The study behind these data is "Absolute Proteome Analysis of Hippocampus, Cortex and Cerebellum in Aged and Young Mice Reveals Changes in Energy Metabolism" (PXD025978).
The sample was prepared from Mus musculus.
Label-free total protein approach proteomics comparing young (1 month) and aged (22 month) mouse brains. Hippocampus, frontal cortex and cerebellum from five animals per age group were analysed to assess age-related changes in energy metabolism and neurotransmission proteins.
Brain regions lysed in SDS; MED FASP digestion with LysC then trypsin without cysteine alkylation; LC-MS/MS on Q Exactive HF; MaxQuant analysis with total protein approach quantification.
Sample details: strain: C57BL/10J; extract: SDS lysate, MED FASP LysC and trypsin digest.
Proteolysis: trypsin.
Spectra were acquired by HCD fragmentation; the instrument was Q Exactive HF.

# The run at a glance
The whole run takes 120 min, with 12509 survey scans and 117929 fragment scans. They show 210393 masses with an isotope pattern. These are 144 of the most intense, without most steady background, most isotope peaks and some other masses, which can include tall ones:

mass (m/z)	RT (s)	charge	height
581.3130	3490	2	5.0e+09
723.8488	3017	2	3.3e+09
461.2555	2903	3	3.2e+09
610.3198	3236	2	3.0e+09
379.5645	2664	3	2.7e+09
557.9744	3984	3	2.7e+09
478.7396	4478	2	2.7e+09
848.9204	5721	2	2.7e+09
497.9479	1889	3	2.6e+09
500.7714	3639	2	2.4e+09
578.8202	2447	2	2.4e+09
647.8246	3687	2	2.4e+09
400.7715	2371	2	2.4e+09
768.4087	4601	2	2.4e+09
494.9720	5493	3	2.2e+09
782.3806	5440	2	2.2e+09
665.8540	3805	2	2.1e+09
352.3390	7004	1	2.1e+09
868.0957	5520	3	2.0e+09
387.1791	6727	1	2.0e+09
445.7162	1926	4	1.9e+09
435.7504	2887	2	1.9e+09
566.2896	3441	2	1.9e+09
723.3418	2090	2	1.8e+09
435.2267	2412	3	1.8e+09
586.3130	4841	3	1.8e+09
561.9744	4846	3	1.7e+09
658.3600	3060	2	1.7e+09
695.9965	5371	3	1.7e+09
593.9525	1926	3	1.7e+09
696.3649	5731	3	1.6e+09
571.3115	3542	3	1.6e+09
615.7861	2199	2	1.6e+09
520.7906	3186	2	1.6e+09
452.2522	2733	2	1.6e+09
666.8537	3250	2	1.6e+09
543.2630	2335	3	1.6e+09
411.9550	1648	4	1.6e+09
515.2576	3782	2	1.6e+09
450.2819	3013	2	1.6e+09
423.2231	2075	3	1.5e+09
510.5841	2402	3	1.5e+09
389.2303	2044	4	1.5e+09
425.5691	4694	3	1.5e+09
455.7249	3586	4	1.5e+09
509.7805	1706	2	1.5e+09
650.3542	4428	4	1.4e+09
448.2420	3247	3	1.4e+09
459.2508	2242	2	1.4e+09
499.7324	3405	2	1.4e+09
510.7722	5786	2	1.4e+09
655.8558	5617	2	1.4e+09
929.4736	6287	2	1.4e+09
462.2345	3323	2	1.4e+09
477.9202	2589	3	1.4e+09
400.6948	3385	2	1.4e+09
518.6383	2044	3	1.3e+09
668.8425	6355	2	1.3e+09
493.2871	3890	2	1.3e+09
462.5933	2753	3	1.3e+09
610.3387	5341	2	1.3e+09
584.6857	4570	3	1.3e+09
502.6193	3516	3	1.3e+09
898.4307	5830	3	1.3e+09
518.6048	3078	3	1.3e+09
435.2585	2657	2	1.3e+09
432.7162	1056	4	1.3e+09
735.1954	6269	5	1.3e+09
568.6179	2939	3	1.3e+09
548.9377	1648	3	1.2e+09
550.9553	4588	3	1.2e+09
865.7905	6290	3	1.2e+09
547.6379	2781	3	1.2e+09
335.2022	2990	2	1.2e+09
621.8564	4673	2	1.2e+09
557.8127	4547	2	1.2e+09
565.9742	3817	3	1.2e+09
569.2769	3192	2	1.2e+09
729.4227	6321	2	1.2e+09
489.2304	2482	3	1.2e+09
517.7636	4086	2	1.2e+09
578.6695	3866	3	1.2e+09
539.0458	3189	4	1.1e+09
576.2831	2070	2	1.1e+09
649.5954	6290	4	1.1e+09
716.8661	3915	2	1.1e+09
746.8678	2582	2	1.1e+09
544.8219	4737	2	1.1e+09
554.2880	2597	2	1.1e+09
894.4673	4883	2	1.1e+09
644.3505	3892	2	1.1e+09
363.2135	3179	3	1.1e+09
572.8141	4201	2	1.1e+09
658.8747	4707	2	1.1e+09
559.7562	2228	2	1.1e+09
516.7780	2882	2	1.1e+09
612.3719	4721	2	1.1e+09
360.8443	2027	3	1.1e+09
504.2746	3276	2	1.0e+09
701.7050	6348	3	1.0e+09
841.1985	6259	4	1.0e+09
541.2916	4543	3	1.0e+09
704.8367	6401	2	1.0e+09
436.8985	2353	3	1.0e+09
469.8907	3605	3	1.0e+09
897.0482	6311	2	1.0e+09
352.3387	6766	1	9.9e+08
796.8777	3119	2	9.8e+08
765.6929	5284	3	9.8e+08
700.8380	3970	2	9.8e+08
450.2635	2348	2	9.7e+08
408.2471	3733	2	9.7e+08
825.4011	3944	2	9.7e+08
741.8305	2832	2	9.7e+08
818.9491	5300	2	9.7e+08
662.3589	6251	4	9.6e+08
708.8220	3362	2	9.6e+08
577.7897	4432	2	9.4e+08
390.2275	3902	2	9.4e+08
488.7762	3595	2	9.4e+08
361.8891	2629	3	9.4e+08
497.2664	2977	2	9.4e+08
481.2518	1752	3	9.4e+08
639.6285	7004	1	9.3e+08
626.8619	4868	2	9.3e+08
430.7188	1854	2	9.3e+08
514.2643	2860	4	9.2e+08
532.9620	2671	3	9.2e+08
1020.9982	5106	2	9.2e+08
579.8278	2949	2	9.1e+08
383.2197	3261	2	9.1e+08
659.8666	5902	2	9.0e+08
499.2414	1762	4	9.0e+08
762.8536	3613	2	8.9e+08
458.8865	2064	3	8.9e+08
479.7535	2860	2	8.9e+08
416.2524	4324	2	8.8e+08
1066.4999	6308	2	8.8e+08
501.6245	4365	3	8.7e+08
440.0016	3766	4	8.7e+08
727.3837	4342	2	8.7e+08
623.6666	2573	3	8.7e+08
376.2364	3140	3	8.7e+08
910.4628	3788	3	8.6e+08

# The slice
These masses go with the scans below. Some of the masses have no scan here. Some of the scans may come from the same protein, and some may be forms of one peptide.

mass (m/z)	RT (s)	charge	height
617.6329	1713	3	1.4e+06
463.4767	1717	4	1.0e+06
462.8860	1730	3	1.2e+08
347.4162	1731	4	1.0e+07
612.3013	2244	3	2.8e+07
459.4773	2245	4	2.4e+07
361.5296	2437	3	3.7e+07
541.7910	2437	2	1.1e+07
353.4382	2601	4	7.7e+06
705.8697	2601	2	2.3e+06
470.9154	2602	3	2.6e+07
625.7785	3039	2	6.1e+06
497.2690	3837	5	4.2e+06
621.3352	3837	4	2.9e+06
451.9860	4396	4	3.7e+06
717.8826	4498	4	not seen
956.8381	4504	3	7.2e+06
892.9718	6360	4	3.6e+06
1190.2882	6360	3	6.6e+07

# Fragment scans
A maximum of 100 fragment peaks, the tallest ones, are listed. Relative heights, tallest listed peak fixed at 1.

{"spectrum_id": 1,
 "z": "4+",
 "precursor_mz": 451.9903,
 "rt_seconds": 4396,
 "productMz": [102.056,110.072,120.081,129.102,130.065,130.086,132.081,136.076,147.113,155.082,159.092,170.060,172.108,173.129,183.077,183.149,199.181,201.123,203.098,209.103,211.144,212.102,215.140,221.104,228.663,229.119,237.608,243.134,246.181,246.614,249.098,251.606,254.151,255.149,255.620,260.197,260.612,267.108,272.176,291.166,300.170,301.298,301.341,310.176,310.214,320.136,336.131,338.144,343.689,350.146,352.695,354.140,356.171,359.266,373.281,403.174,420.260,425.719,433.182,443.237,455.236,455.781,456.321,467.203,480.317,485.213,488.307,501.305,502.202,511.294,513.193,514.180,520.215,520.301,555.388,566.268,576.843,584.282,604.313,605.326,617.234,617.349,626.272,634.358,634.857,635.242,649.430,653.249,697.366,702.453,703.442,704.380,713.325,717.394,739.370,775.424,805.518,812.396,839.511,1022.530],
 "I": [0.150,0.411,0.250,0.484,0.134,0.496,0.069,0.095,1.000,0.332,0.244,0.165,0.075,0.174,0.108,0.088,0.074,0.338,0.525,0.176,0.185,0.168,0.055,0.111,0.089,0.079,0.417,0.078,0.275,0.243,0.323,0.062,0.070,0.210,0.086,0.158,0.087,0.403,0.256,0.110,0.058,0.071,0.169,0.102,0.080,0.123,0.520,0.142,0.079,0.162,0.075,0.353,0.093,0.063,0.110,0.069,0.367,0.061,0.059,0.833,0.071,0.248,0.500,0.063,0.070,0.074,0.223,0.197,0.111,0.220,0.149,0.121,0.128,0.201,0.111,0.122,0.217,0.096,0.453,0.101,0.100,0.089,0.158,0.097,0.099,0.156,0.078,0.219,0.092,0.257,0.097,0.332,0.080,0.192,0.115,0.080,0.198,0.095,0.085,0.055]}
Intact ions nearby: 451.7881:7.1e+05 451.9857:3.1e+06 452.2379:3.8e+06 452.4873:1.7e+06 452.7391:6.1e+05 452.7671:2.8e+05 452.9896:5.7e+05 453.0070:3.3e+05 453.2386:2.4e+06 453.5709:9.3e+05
Ion assignments: 147.113 y1, 246.181 y2, 359.266 y3, 456.321 y4, 228.663 y4(2+), 555.388 y5, 702.453 y6, 839.511 y7, 420.260 y7(2+), 455.781 y8(2+), 520.301 y9(2+), 576.843 y10(2+), 634.358 y11(2+), 267.108 b2, 354.140 b3, 653.249 b6, 129.102 y1-H2O, 130.086 y1-NH3, 511.294 y9-H2O(2+), 717.394 y13-H2O(2+), 249.098 b2-H2O, 336.131 b3-H2O, 433.182 b4-H2O, 520.215 b5-H2O, 260.612 b5-H2O(2+), 635.242 b6-H2O, 102.056 a1, 183.149 int(PL-CO), 201.123 int(DL-CO), 209.103 int(AH), 211.144 int(PL), 215.140 int(LE-CO), 229.119 int(DL), 243.134 int(LE), 310.214 int(VPL), 320.136 int(EAH-H2O), 338.144 int(EAH), 356.171 int(AHF), 485.213 int(EAHF), 110.072 imm. H, 120.081 imm. F, 634.857 y11(2+) iso1
Leading candidate: EHSPSDLEAHFVPLVK
Probability correct: 90%

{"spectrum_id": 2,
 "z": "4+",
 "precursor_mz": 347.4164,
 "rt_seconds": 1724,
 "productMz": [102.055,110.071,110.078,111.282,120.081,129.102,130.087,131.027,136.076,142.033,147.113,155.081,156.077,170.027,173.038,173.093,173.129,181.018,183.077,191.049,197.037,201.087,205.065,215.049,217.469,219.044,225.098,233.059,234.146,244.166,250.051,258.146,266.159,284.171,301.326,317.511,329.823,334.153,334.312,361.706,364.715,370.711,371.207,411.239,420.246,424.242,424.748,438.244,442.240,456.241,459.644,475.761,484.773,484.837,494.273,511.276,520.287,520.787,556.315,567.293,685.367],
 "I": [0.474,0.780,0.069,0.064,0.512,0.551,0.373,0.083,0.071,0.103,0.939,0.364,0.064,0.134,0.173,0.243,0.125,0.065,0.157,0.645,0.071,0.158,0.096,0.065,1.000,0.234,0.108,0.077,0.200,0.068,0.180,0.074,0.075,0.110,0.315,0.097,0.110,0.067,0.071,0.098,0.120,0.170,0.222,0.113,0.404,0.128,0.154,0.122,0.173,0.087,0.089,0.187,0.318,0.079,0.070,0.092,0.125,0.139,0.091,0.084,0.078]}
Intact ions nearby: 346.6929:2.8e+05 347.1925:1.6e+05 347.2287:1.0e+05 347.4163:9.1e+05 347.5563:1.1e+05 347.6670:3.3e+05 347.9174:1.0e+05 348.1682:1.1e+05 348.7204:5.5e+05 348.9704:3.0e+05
Ion assignments: 147.113 y1, 284.171 y2, 371.207 y3, 442.240 y4, 370.711 y7(2+), 420.246 y8(2+), 484.773 y9(2+), 520.287 y10(2+), 219.044 b2, 129.102 y1-H2O, 130.087 y1-NH3, 567.293 y6-NH3, 361.706 y7-H2O(2+), 411.239 y8-H2O(2+), 475.761 y9-H2O(2+), 511.276 y10-H2O(2+), 191.049 a2, 173.093 int(EA-CO), 183.077 int(EA-H2O), 201.087 int(EA), 205.065 int(CE-CO), 215.049 int(CE-H2O), 225.098 int(SH), 233.059 int(CE), 102.055 imm. E, 110.071 imm. H, 520.787 y10(2+) iso1
Leading candidate: DCEAEVRAAASHK
Probability correct: 99%

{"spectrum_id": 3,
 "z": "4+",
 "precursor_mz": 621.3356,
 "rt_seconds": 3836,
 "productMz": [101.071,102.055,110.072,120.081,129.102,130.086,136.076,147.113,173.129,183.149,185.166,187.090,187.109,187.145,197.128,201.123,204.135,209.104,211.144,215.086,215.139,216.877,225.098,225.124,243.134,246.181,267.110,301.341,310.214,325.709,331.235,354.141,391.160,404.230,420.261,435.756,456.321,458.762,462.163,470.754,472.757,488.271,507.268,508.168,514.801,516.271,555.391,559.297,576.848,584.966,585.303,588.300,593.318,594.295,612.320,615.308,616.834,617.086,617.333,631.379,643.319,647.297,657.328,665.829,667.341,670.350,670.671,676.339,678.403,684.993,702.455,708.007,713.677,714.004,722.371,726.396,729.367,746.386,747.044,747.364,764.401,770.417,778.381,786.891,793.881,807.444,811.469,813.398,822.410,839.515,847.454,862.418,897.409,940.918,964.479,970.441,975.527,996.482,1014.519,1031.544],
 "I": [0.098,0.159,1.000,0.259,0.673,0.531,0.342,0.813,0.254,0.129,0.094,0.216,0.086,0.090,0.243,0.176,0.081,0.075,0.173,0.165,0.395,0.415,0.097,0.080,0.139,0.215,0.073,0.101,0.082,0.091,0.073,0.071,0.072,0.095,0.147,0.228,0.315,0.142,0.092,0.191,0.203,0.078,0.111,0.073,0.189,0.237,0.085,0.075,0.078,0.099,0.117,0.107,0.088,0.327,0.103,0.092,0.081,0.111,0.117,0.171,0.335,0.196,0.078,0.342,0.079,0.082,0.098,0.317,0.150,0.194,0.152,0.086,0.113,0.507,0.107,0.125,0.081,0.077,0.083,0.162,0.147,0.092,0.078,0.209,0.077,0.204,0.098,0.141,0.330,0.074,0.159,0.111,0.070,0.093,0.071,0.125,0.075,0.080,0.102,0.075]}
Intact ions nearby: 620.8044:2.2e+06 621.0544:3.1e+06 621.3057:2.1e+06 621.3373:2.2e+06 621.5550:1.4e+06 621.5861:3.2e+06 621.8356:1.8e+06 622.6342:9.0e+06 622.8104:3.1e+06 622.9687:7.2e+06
Compared with scan 1, the neutral mass is about 677.38 Da heavier. Recurring here: scan 1's y1, y2, y4, y5, y6, y7, y7(2+) and y10(2+). Moved by the same mass: scan 1's b3 to 1031.544 (b9 here).
Ion assignments: 147.113 y1, 246.181 y2, 456.321 y4, 555.391 y5, 702.455 y6, 839.515 y7, 420.261 y7(2+), 576.848 y10(2+), 726.396 y13(2+), 559.297 y15(3+), 678.403 b6, 807.444 b7, 404.230 b7(2+), 472.757 b8(2+), 1031.544 b9, 516.271 b9(2+), 665.829 b12(2+), 722.371 b13(2+), 786.891 b14(2+), 822.410 b15(2+), 594.295 b16(3+), 964.479 b17(2+), 643.319 b17(3+), 676.339 b18(3+), 746.386 b20(3+), 129.102 y1-H2O, 130.086 y1-NH3, 1014.519 b9-NH3, 507.268 b9-H2O(2+), 778.381 b14-NH3(2+), 813.398 b15-H2O(2+), 616.834 precursor-H2O(4+), 617.086 precursor-NH3(4+), 173.129 int(IS-CO), 183.149 int(PL-CO), 197.128 int(VP), 201.123 int(IS), 209.104 int(AH), 211.144 int(PL), 215.139 int(LE-CO), 225.098 int(SH), 225.124 int(LE-H2O), 243.134 int(LE), 267.110 int(HE), 310.214 int(VPL), 354.141 int(SHE), 102.055 imm. E, 110.072 imm. H, 120.081 imm. F, 617.333 precursor-NH3(4+) iso1
Leading candidate: LRAISHEHSPSDLEAHFVPLVK
Probability correct: 99%

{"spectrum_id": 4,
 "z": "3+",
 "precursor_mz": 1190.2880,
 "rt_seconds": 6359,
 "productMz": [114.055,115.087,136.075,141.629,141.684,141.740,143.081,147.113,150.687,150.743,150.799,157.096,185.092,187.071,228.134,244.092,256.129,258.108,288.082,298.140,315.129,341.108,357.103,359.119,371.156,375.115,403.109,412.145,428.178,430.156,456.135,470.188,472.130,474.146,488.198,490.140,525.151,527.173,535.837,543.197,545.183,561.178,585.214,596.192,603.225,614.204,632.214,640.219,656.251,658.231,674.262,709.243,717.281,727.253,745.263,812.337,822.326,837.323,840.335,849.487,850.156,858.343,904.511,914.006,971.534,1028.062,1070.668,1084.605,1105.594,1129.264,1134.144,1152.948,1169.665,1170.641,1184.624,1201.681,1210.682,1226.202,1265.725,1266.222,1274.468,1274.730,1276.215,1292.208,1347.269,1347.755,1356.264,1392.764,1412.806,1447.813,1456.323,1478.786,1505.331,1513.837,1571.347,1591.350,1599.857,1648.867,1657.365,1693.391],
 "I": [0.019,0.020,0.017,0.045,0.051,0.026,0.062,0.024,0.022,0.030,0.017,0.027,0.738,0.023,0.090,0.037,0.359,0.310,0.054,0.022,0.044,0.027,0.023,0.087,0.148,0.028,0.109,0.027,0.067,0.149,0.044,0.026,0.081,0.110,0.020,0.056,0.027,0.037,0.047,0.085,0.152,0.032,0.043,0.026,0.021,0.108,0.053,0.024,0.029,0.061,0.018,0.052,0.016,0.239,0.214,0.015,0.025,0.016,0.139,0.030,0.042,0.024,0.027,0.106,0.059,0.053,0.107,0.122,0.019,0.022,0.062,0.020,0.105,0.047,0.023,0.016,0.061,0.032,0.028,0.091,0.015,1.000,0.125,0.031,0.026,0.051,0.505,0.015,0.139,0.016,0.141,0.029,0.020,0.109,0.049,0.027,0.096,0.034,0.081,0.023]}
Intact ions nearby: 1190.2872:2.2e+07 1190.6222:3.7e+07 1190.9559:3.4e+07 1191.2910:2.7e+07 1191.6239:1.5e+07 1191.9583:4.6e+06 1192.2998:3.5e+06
Ion assignments: 147.113 y1, 1070.668 y9, 535.837 y9(2+), 849.487 y14(2+), 914.006 y15(2+), 971.534 y16(2+), 1028.062 y17(2+), 1084.605 y18(2+), 1134.144 y19(2+), 1169.665 y20(2+), 1226.202 y21(2+), 1274.730 y22(2+), 1356.264 y23(2+), 1412.806 y24(2+), 1456.323 y25(2+), 1513.837 y26(2+), 1571.347 y27(2+), 1599.857 y28(2+), 1657.365 y29(2+), 114.055 b1, 185.092 b2, 256.129 b3, 371.156 b4, 428.178 b5, 543.197 b6, 658.231 b7, 745.263 b8, 858.343 b9, 1265.725 y22-H2O(2+), 1266.222 y22-NH3(2+), 1347.269 y23-H2O(2+), 1347.755 y23-NH3(2+), 1447.813 y25-NH3(2+), 1505.331 y26-NH3(2+), 1591.350 y28-NH3(2+), 1648.867 y29-NH3(2+), 640.219 b7-H2O, 727.253 b8-H2O, 840.335 b9-H2O, 157.096 a2, 228.134 a3, 1184.624 precursor-NH3(3+), 115.087 int(AA-CO), 143.081 int(AA), 187.071 int(AD), 244.092 int(NE), 258.108 int(AAD), 288.082 int(DGD), 315.129 int(AADG), 341.108 int(NED-H2O), 359.119 int(NED), 375.115 int(GDDS), 403.109 int(DGDD), 136.075 imm. Y
Leading candidate: (+42.01)-AAADGDDSLYPIAVLIDELRNEDVQLRLNSIK
Probability correct: 99%

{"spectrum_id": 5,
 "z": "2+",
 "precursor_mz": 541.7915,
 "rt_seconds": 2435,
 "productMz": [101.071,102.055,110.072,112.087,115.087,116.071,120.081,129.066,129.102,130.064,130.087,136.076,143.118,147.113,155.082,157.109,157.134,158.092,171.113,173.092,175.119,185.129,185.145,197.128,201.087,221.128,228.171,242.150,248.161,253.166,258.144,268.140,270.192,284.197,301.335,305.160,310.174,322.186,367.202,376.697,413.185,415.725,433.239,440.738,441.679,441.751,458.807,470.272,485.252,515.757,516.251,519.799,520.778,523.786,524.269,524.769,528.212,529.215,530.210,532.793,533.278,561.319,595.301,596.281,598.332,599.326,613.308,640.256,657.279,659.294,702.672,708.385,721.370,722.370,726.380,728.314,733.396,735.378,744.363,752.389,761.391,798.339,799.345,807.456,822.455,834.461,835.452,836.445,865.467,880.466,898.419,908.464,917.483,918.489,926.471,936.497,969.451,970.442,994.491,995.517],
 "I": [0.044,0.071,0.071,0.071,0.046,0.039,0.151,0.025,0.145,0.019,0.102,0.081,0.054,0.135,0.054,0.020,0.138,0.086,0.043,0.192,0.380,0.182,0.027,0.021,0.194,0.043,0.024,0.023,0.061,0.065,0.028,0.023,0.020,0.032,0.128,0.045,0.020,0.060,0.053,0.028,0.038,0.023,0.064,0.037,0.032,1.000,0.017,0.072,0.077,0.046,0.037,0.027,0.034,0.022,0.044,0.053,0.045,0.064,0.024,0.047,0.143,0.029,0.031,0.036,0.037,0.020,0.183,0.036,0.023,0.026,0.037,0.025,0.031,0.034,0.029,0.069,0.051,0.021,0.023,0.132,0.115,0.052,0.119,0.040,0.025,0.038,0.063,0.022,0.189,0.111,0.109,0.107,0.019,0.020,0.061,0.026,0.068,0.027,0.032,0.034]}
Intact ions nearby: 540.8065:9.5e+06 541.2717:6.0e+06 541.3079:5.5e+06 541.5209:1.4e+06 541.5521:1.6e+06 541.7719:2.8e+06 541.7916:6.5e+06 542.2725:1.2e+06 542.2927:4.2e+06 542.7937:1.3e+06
Ion assignments: 175.119 y1, 322.186 y2, 485.252 y3, 613.308 y4, 441.751 y6(2+), 201.087 b2, 470.272 b4, 598.332 b5, 761.391 b6, 908.464 b7, 157.109 y1-H2O, 158.092 y1-NH3, 305.160 y2-NH3, 595.301 y4-H2O, 596.281 y4-NH3, 752.389 y5-NH3, 376.697 y5-NH3(2+), 865.467 y6-NH3, 433.239 y6-NH3(2+), 744.363 b6-NH3, 173.092 a2, 733.396 a6, 880.466 a7, 533.278 precursor-NH3(2+), 270.192 int(LR), 561.319 int(LRQY), 101.071 imm. Q, 102.055 imm. E, 112.087 imm. R-NH3, 120.081 imm. F, 136.076 imm. Y
Leading candidate: AELRQYFR
Probability correct: 99%

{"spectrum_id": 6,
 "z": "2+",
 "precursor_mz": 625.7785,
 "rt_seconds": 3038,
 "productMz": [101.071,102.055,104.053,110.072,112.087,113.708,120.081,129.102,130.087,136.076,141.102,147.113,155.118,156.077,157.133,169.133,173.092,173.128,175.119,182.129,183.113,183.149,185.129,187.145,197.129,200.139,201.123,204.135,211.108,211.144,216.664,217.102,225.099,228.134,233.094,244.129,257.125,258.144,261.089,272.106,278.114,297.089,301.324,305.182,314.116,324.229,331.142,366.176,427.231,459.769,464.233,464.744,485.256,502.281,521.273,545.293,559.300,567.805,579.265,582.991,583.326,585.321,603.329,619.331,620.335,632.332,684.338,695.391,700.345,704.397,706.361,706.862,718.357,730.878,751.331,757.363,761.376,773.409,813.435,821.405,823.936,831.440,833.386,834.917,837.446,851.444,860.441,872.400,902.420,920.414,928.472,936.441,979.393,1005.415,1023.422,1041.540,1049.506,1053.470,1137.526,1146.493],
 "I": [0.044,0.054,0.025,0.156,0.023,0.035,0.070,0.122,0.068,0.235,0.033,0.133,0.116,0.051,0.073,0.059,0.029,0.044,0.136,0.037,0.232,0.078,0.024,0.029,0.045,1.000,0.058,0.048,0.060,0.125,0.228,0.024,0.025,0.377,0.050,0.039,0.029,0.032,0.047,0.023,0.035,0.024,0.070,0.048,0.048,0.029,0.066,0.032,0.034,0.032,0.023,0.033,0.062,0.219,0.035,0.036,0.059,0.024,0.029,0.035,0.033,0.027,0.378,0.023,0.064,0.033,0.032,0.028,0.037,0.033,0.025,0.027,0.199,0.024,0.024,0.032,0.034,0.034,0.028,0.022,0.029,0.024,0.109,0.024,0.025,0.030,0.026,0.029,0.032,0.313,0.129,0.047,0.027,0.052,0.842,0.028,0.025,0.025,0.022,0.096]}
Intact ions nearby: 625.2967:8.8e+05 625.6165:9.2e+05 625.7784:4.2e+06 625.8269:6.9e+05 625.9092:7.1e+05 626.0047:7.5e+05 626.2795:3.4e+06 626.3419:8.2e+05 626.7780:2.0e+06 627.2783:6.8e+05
Ion assignments: 175.119 y1, 502.281 y4, 603.329 y5, 718.357 y6, 833.386 y7, 920.414 y8, 1023.422 y9, 228.134 b2, 331.142 b3, 485.256 y4-NH3, 585.321 y5-H2O, 700.345 y6-H2O, 1005.415 y9-H2O, 211.108 b2-NH3, 314.116 b3-NH3, 200.139 a2, 217.102 int(LC), 104.053 imm. M, 112.087 imm. R-NH3
Leading candidate: NLCSDDTPMVR
Probability correct: 99%

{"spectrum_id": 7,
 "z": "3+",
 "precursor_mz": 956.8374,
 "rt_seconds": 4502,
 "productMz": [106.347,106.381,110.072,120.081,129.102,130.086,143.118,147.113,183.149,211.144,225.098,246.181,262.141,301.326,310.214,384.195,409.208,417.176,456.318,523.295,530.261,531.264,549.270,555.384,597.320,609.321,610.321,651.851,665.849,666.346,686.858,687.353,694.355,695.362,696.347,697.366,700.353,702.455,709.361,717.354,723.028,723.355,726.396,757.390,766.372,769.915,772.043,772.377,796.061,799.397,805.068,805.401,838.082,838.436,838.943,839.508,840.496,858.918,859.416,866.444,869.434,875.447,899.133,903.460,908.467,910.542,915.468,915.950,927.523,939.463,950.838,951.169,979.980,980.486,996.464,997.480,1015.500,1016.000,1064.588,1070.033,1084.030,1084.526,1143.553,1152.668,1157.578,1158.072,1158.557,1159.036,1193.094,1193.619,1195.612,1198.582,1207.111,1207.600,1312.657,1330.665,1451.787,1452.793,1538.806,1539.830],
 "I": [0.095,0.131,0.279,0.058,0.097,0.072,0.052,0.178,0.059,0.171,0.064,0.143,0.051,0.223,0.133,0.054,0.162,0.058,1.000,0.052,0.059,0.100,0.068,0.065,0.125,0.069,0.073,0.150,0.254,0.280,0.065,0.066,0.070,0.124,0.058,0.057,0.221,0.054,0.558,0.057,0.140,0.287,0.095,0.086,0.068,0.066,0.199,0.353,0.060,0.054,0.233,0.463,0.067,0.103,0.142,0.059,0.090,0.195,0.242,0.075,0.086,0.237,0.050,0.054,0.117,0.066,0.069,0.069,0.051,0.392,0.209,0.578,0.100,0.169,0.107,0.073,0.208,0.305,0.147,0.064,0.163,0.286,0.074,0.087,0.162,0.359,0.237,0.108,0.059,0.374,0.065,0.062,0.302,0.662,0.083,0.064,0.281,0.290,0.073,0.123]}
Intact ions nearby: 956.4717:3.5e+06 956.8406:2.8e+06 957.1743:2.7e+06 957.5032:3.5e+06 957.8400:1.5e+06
Against scan 3, the neutral mass is about 386.18 Da heavier. Recurring here: scan 3's y1, y2, y4, y5, y6, y7 and y13(2+). Moved by the same mass, divided by the ion's charge: that scan's b6 to 1064.588 (b10 here), b7 to 1193.619 (b11 here), b7(2+) to 597.320 (b11(2+) here), b8(2+) to 665.849 (b12(2+) here), b9(2+) to 709.361 (b13(2+) here).
Ion assignments: 147.113 y1, 246.181 y2, 456.318 y4, 555.384 y5, 702.455 y6, 839.508 y7, 910.542 y8, 1152.668 y10, 1451.787 y13, 726.396 y13(2+), 1538.806 y14, 769.915 y14(2+), 838.436 y15(2+), 840.496 b8, 927.523 b9, 1064.588 b10, 1193.619 b11, 597.320 b11(2+), 1330.665 b12, 665.849 b12(2+), 709.361 b13(2+), 858.918 b16(2+), 915.468 b17(2+), 979.980 b18(2+), 1015.500 b19(2+), 1084.030 b20(2+), 1157.578 b21(2+), 1207.111 b22(2+), 129.102 y1-H2O, 130.086 y1-NH3, 1312.657 b12-H2O, 700.353 b13-H2O(2+), 1198.582 b22-NH3(2+), 143.118 a2, 950.838 precursor-H2O(3+), 951.169 precursor-NH3(3+), 183.149 int(PL-CO), 211.144 int(PL), 225.098 int(SH), 310.214 int(VPL), 110.072 imm. H, 120.081 imm. F, 666.346 b12(2+) iso1, 838.943 y15(2+) iso1, 859.416 b16(2+) iso1, 980.486 b18(2+) iso1, 1016.000 b19(2+) iso1, 1084.526 b20(2+) iso1, 1158.072 b21(2+) iso1, 1452.793 y13 iso1
Leading candidate: AVESLRAISHEHSPSDLEAHFVPLVK
Probability correct: 99%

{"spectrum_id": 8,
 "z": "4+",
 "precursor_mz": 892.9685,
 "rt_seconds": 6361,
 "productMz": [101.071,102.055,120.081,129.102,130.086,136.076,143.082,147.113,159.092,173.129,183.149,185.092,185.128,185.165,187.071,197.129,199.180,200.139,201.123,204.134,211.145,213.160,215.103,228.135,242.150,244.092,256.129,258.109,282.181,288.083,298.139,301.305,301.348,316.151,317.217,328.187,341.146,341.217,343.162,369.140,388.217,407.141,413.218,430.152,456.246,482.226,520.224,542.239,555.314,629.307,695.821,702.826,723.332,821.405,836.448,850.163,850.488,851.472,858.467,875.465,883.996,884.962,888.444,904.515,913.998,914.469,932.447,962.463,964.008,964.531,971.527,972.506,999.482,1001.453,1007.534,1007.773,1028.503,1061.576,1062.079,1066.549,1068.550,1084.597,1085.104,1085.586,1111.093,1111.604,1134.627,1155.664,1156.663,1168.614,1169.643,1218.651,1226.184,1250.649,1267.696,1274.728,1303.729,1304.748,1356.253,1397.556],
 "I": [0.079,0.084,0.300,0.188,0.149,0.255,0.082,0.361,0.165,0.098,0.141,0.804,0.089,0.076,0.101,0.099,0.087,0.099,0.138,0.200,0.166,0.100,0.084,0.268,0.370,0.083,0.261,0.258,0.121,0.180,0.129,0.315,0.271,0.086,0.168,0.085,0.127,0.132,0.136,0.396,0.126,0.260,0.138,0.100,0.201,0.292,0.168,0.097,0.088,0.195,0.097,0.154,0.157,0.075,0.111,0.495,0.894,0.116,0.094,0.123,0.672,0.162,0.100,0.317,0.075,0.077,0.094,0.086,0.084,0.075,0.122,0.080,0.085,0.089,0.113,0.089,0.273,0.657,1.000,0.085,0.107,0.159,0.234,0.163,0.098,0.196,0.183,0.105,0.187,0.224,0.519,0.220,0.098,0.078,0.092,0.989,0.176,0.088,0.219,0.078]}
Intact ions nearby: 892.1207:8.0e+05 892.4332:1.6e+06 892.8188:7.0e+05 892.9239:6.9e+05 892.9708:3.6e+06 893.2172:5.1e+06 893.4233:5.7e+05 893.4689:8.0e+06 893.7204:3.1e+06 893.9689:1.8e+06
The same neutral mass as scan 4, in a different charge state and at about the same time. The peaks in common include scan 4's y1, y15(2+), y16(2+), y18(2+), y20(2+), y21(2+), y22(2+) and y23(2+).
Ion assignments: 147.113 y1, 913.998 y15(2+), 971.527 y16(2+), 1084.597 y18(2+), 1169.643 y20(2+), 1226.184 y21(2+), 1274.728 y22(2+), 850.163 y22(3+), 1356.253 y23(2+), 904.515 y23(3+), 185.092 b2, 256.129 b3, 129.102 y1-H2O, 130.086 y1-NH3, 228.135 a3, 244.092 int(ADG), 258.109 int(AAD), 282.181 int(PIA), 288.083 int(DGD), 298.139 int(DSL-H2O), 316.151 int(DSL), 341.217 int(VQL), 343.162 int(DVQ), 456.246 int(DVQL), 101.071 imm. Q, 102.055 imm. E, 136.076 imm. Y, 1085.104 y18(2+) iso1
Leading candidate: (+42.01)-AAADGDDSLYPIAVLIDELRNEDVQLRLNSIK
Probability correct: 90%

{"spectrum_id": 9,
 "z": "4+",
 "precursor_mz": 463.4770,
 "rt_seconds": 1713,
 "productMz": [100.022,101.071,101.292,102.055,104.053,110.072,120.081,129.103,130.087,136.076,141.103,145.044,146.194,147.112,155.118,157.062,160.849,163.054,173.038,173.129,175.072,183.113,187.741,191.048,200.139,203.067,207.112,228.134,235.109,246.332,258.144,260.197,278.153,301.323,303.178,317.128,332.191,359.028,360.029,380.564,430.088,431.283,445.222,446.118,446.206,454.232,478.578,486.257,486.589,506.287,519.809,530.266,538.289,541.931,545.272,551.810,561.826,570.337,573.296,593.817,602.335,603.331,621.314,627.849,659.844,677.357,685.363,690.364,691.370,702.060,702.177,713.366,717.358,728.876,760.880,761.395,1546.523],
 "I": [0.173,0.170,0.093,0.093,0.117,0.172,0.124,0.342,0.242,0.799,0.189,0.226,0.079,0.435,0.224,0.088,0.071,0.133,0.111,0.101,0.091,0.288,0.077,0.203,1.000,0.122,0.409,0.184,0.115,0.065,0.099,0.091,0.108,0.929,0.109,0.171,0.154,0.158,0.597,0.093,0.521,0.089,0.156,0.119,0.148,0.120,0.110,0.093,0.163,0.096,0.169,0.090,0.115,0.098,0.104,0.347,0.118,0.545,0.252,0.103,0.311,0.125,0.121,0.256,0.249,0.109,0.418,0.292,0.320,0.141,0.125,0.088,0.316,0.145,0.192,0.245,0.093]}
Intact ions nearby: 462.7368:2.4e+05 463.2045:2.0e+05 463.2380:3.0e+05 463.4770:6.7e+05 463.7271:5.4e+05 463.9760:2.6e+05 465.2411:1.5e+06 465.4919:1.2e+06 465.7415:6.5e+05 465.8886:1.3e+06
Ion assignments: 147.112 y1, 551.810 y10(2+), 602.335 y11(2+), 659.844 y12(2+), 717.358 y13(2+), 478.578 y13(3+), 760.880 y14(2+), 541.931 y15(3+), 228.134 b2, 129.103 y1-H2O, 130.087 y1-NH3, 519.809 y10-CH4SO(2+), 570.337 y11-CH4SO(2+), 593.817 y11-NH3(2+), 627.849 y12-CH4SO(2+), 685.363 y13-CH4SO(2+), 728.876 y14-CH4SO(2+), 200.139 a2, 104.053 imm. M
Leading candidate: NLCSDDTPM(+15.99)VRRAAASK
Probability correct: 90%

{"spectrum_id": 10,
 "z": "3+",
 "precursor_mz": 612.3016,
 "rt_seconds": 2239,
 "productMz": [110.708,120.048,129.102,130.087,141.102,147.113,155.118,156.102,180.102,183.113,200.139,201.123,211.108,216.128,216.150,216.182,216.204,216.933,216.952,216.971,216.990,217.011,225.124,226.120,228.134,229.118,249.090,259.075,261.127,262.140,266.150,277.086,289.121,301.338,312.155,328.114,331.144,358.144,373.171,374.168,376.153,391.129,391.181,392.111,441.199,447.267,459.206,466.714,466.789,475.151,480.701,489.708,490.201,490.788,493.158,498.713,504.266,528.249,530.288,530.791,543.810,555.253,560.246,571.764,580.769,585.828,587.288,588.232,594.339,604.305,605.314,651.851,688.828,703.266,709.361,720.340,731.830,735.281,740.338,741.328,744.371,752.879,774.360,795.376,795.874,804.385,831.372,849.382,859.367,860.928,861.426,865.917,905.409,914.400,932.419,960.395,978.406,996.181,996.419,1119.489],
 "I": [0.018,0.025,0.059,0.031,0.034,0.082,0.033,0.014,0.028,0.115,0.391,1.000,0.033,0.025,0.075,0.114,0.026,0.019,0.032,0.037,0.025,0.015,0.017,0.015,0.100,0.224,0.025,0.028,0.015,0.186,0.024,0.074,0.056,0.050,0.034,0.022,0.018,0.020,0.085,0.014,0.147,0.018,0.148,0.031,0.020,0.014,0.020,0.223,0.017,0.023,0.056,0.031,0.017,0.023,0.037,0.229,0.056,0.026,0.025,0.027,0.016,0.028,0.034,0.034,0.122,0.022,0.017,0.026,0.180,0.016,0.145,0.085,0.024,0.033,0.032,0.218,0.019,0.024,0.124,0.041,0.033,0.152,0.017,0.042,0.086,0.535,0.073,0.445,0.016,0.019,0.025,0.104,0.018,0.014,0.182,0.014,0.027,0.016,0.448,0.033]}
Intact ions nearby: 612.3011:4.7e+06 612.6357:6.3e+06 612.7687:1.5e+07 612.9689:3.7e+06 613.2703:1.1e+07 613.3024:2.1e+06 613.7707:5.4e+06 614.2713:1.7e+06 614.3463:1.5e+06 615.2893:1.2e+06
Against scan 9, the neutral mass is about 16.00 Da lighter. The peaks in common include that scan's b2 and y1. Shifted by that mass, divided by the ion's charge: that scan's y10(2+) to 543.810, y11(2+) to 594.339, y12(2+) to 651.851, y13(2+) to 709.361, y14(2+) to 752.879.
Ion assignments: 147.113 y1, 543.810 y10(2+), 594.339 y11(2+), 651.851 y12(2+), 709.361 y13(2+), 752.879 y14(2+), 804.385 y15(2+), 860.928 y16(2+), 228.134 b2, 331.144 b3, 129.102 y1-H2O, 130.087 y1-NH3, 180.102 y4-NH3(2+), 585.828 y11-NH3(2+), 744.371 y14-NH3(2+), 795.376 y15-H2O(2+), 795.874 y15-NH3(2+), 211.108 b2-NH3, 200.139 a2, 861.426 y16(2+) iso1
Leading candidate: NLCSDDTPMVRRAAASK
Probability correct: 99%
Probable co-eluting peptide: DIM(+15.99)EDTIEDK [z=2] - 229.118 b2, 262.140 y2, 376.153 b3, 391.181 y3, 504.266 y4, 605.314 y5, 720.340 y6, 849.382 y7, 996.419 y8

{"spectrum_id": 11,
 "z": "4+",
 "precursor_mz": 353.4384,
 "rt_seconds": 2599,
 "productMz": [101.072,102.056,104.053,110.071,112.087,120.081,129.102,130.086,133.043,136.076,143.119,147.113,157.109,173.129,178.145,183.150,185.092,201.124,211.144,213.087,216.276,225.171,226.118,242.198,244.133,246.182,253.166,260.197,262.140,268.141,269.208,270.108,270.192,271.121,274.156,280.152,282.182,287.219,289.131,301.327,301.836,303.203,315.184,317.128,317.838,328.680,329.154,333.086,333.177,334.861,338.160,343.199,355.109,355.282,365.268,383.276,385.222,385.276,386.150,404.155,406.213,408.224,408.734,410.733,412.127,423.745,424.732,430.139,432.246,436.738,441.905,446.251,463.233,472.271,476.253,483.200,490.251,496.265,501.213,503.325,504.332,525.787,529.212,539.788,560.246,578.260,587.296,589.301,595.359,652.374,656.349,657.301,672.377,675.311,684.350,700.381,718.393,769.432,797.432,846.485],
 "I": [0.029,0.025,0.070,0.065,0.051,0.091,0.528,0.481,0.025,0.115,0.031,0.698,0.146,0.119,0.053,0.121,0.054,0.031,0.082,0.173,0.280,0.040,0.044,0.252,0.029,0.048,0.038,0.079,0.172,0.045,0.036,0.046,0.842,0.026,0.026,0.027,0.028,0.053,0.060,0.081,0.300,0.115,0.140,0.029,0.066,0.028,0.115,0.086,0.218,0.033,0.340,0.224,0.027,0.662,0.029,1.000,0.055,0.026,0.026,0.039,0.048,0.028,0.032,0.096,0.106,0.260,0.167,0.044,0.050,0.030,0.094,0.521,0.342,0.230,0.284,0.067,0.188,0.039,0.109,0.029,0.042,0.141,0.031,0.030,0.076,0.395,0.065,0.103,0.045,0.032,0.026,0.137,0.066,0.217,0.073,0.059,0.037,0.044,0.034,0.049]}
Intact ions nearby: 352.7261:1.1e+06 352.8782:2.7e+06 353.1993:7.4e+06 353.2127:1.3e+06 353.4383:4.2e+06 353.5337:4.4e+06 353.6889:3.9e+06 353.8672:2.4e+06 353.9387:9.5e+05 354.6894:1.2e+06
Ion assignments: 147.113 y1, 262.140 y2, 333.177 y3, 432.246 y4, 441.905 y10(3+), 343.199 b5(2+), 424.732 b6(2+), 490.251 b7(2+), 539.788 b8(2+), 129.102 y1-H2O, 130.086 y1-NH3, 244.133 y2-H2O, 104.053 imm. M, 112.087 imm. R-NH3, 136.076 imm. Y
Leading candidate: SWRVRYMVADK
Probability correct: 99%

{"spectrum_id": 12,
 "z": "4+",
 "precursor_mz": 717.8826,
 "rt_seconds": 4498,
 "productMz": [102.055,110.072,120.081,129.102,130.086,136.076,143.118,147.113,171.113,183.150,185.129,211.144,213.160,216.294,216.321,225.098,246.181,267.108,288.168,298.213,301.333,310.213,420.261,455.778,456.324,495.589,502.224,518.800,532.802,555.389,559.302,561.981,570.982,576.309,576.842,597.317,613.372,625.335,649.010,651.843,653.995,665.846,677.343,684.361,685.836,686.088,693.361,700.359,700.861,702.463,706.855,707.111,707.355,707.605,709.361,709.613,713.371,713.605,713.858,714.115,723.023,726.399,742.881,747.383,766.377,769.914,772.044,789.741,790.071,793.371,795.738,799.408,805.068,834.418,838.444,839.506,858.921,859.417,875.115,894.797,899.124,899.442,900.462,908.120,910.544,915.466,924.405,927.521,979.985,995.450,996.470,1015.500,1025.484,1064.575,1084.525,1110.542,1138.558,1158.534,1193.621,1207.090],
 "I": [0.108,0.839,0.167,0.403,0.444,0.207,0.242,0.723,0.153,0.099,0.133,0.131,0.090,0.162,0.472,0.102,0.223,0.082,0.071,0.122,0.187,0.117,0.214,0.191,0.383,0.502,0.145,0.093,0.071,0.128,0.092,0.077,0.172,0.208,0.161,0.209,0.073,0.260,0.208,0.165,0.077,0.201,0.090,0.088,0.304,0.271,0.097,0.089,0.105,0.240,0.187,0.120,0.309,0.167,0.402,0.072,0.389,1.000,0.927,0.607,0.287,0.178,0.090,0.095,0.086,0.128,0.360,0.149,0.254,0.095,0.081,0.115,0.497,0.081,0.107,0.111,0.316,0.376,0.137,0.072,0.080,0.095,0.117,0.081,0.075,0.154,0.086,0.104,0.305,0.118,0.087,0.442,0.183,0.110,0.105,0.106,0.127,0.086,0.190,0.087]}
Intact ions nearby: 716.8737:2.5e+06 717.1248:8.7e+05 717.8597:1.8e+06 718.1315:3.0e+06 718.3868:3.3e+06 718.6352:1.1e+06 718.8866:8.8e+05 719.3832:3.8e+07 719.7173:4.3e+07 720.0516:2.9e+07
The same neutral mass as scan 7, at another charge and at about the same time. The peaks in common include scan 7's y4, y5, y6, y7, y8, y13(2+), y14(2+) and y15(2+).
Ion assignments: 147.113 y1, 246.181 y2, 456.324 y4, 555.389 y5, 702.463 y6, 839.506 y7, 420.261 y7(2+), 910.544 y8, 455.778 y8(2+), 576.842 y10(2+), 726.399 y13(2+), 769.914 y14(2+), 838.444 y15(2+), 559.302 y15(3+), 171.113 b2, 927.521 b9, 1064.575 b10, 532.802 b10(2+), 1193.621 b11, 597.317 b11(2+), 665.846 b12(2+), 709.361 b13(2+), 858.921 b16(2+), 915.466 b17(2+), 979.985 b18(2+), 1015.500 b19(2+), 677.343 b19(3+), 723.023 b20(3+), 772.044 b21(3+), 1207.090 b22(2+), 805.068 b22(3+), 875.115 b24(3+), 129.102 y1-H2O, 130.086 y1-NH3, 700.359 b13-H2O(2+), 700.861 b13-NH3(2+), 143.118 a2, 713.371 precursor-H2O(4+), 183.150 int(PL-CO), 185.129 int(AI), 211.144 int(PL), 213.160 int(LV), 225.098 int(SH), 267.108 int(HE), 310.213 int(VPL), 102.055 imm. E, 110.072 imm. H, 120.081 imm. F, 859.417 b16(2+) iso1
Leading candidate: AVESLRAISHEHSPSDLEAHFVPLVK
Probability correct: 99%

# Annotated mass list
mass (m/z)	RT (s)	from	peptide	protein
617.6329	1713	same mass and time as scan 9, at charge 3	NLCSDDTPM(+15.99)VRRAAASK	Ppp2r1a
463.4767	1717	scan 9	NLCSDDTPM(+15.99)VRRAAASK	Ppp2r1a
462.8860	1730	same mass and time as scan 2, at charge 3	DCEAEVRAAASHK	Ppp2r1a
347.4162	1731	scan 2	DCEAEVRAAASHK	Ppp2r1a
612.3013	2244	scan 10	NLCSDDTPMVRRAAASK	Ppp2r1a
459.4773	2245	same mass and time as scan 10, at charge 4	NLCSDDTPMVRRAAASK	Ppp2r1a
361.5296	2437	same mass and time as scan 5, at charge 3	AELRQYFR	Ppp2r1a
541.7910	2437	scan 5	AELRQYFR	Ppp2r1a
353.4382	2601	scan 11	SWRVRYMVADK	Ppp2r1a (or a close relative)
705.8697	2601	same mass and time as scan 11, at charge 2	SWRVRYMVADK	Ppp2r1a (or a close relative)
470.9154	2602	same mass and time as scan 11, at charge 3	SWRVRYMVADK	Ppp2r1a (or a close relative)
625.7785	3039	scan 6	NLCSDDTPMVR	Ppp2r1a
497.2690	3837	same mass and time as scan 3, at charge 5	LRAISHEHSPSDLEAHFVPLVK	Ppp2r1a
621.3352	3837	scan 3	LRAISHEHSPSDLEAHFVPLVK	Ppp2r1a
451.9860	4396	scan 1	EHSPSDLEAHFVPLVK	Ppp2r1a
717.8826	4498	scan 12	AVESLRAISHEHSPSDLEAHFVPLVK	Ppp2r1a
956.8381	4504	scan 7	AVESLRAISHEHSPSDLEAHFVPLVK	Ppp2r1a
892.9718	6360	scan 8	(+42.01)-AAADGDDSLYPIAVLIDELRNEDVQLRLNSIK	Ppp2r1a
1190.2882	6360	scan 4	(+42.01)-AAADGDDSLYPIAVLIDELRNEDVQLRLNSIK	Ppp2r1a

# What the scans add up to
- Scans 1, 2, 3, 4, 5, 6, 7, 8, 9, 10, 11 and 12: 9 peptides of Serine/threonine-protein phosphatase 2A 65 kDa regulatory subunit A alpha isoform (Ppp2r1a, Q76MZ3). These scans cover residues 2-33, 108-133, 164-188, 256-266 and 293-305 of its 589 residues. 1 of the peptides could also come from a close relative.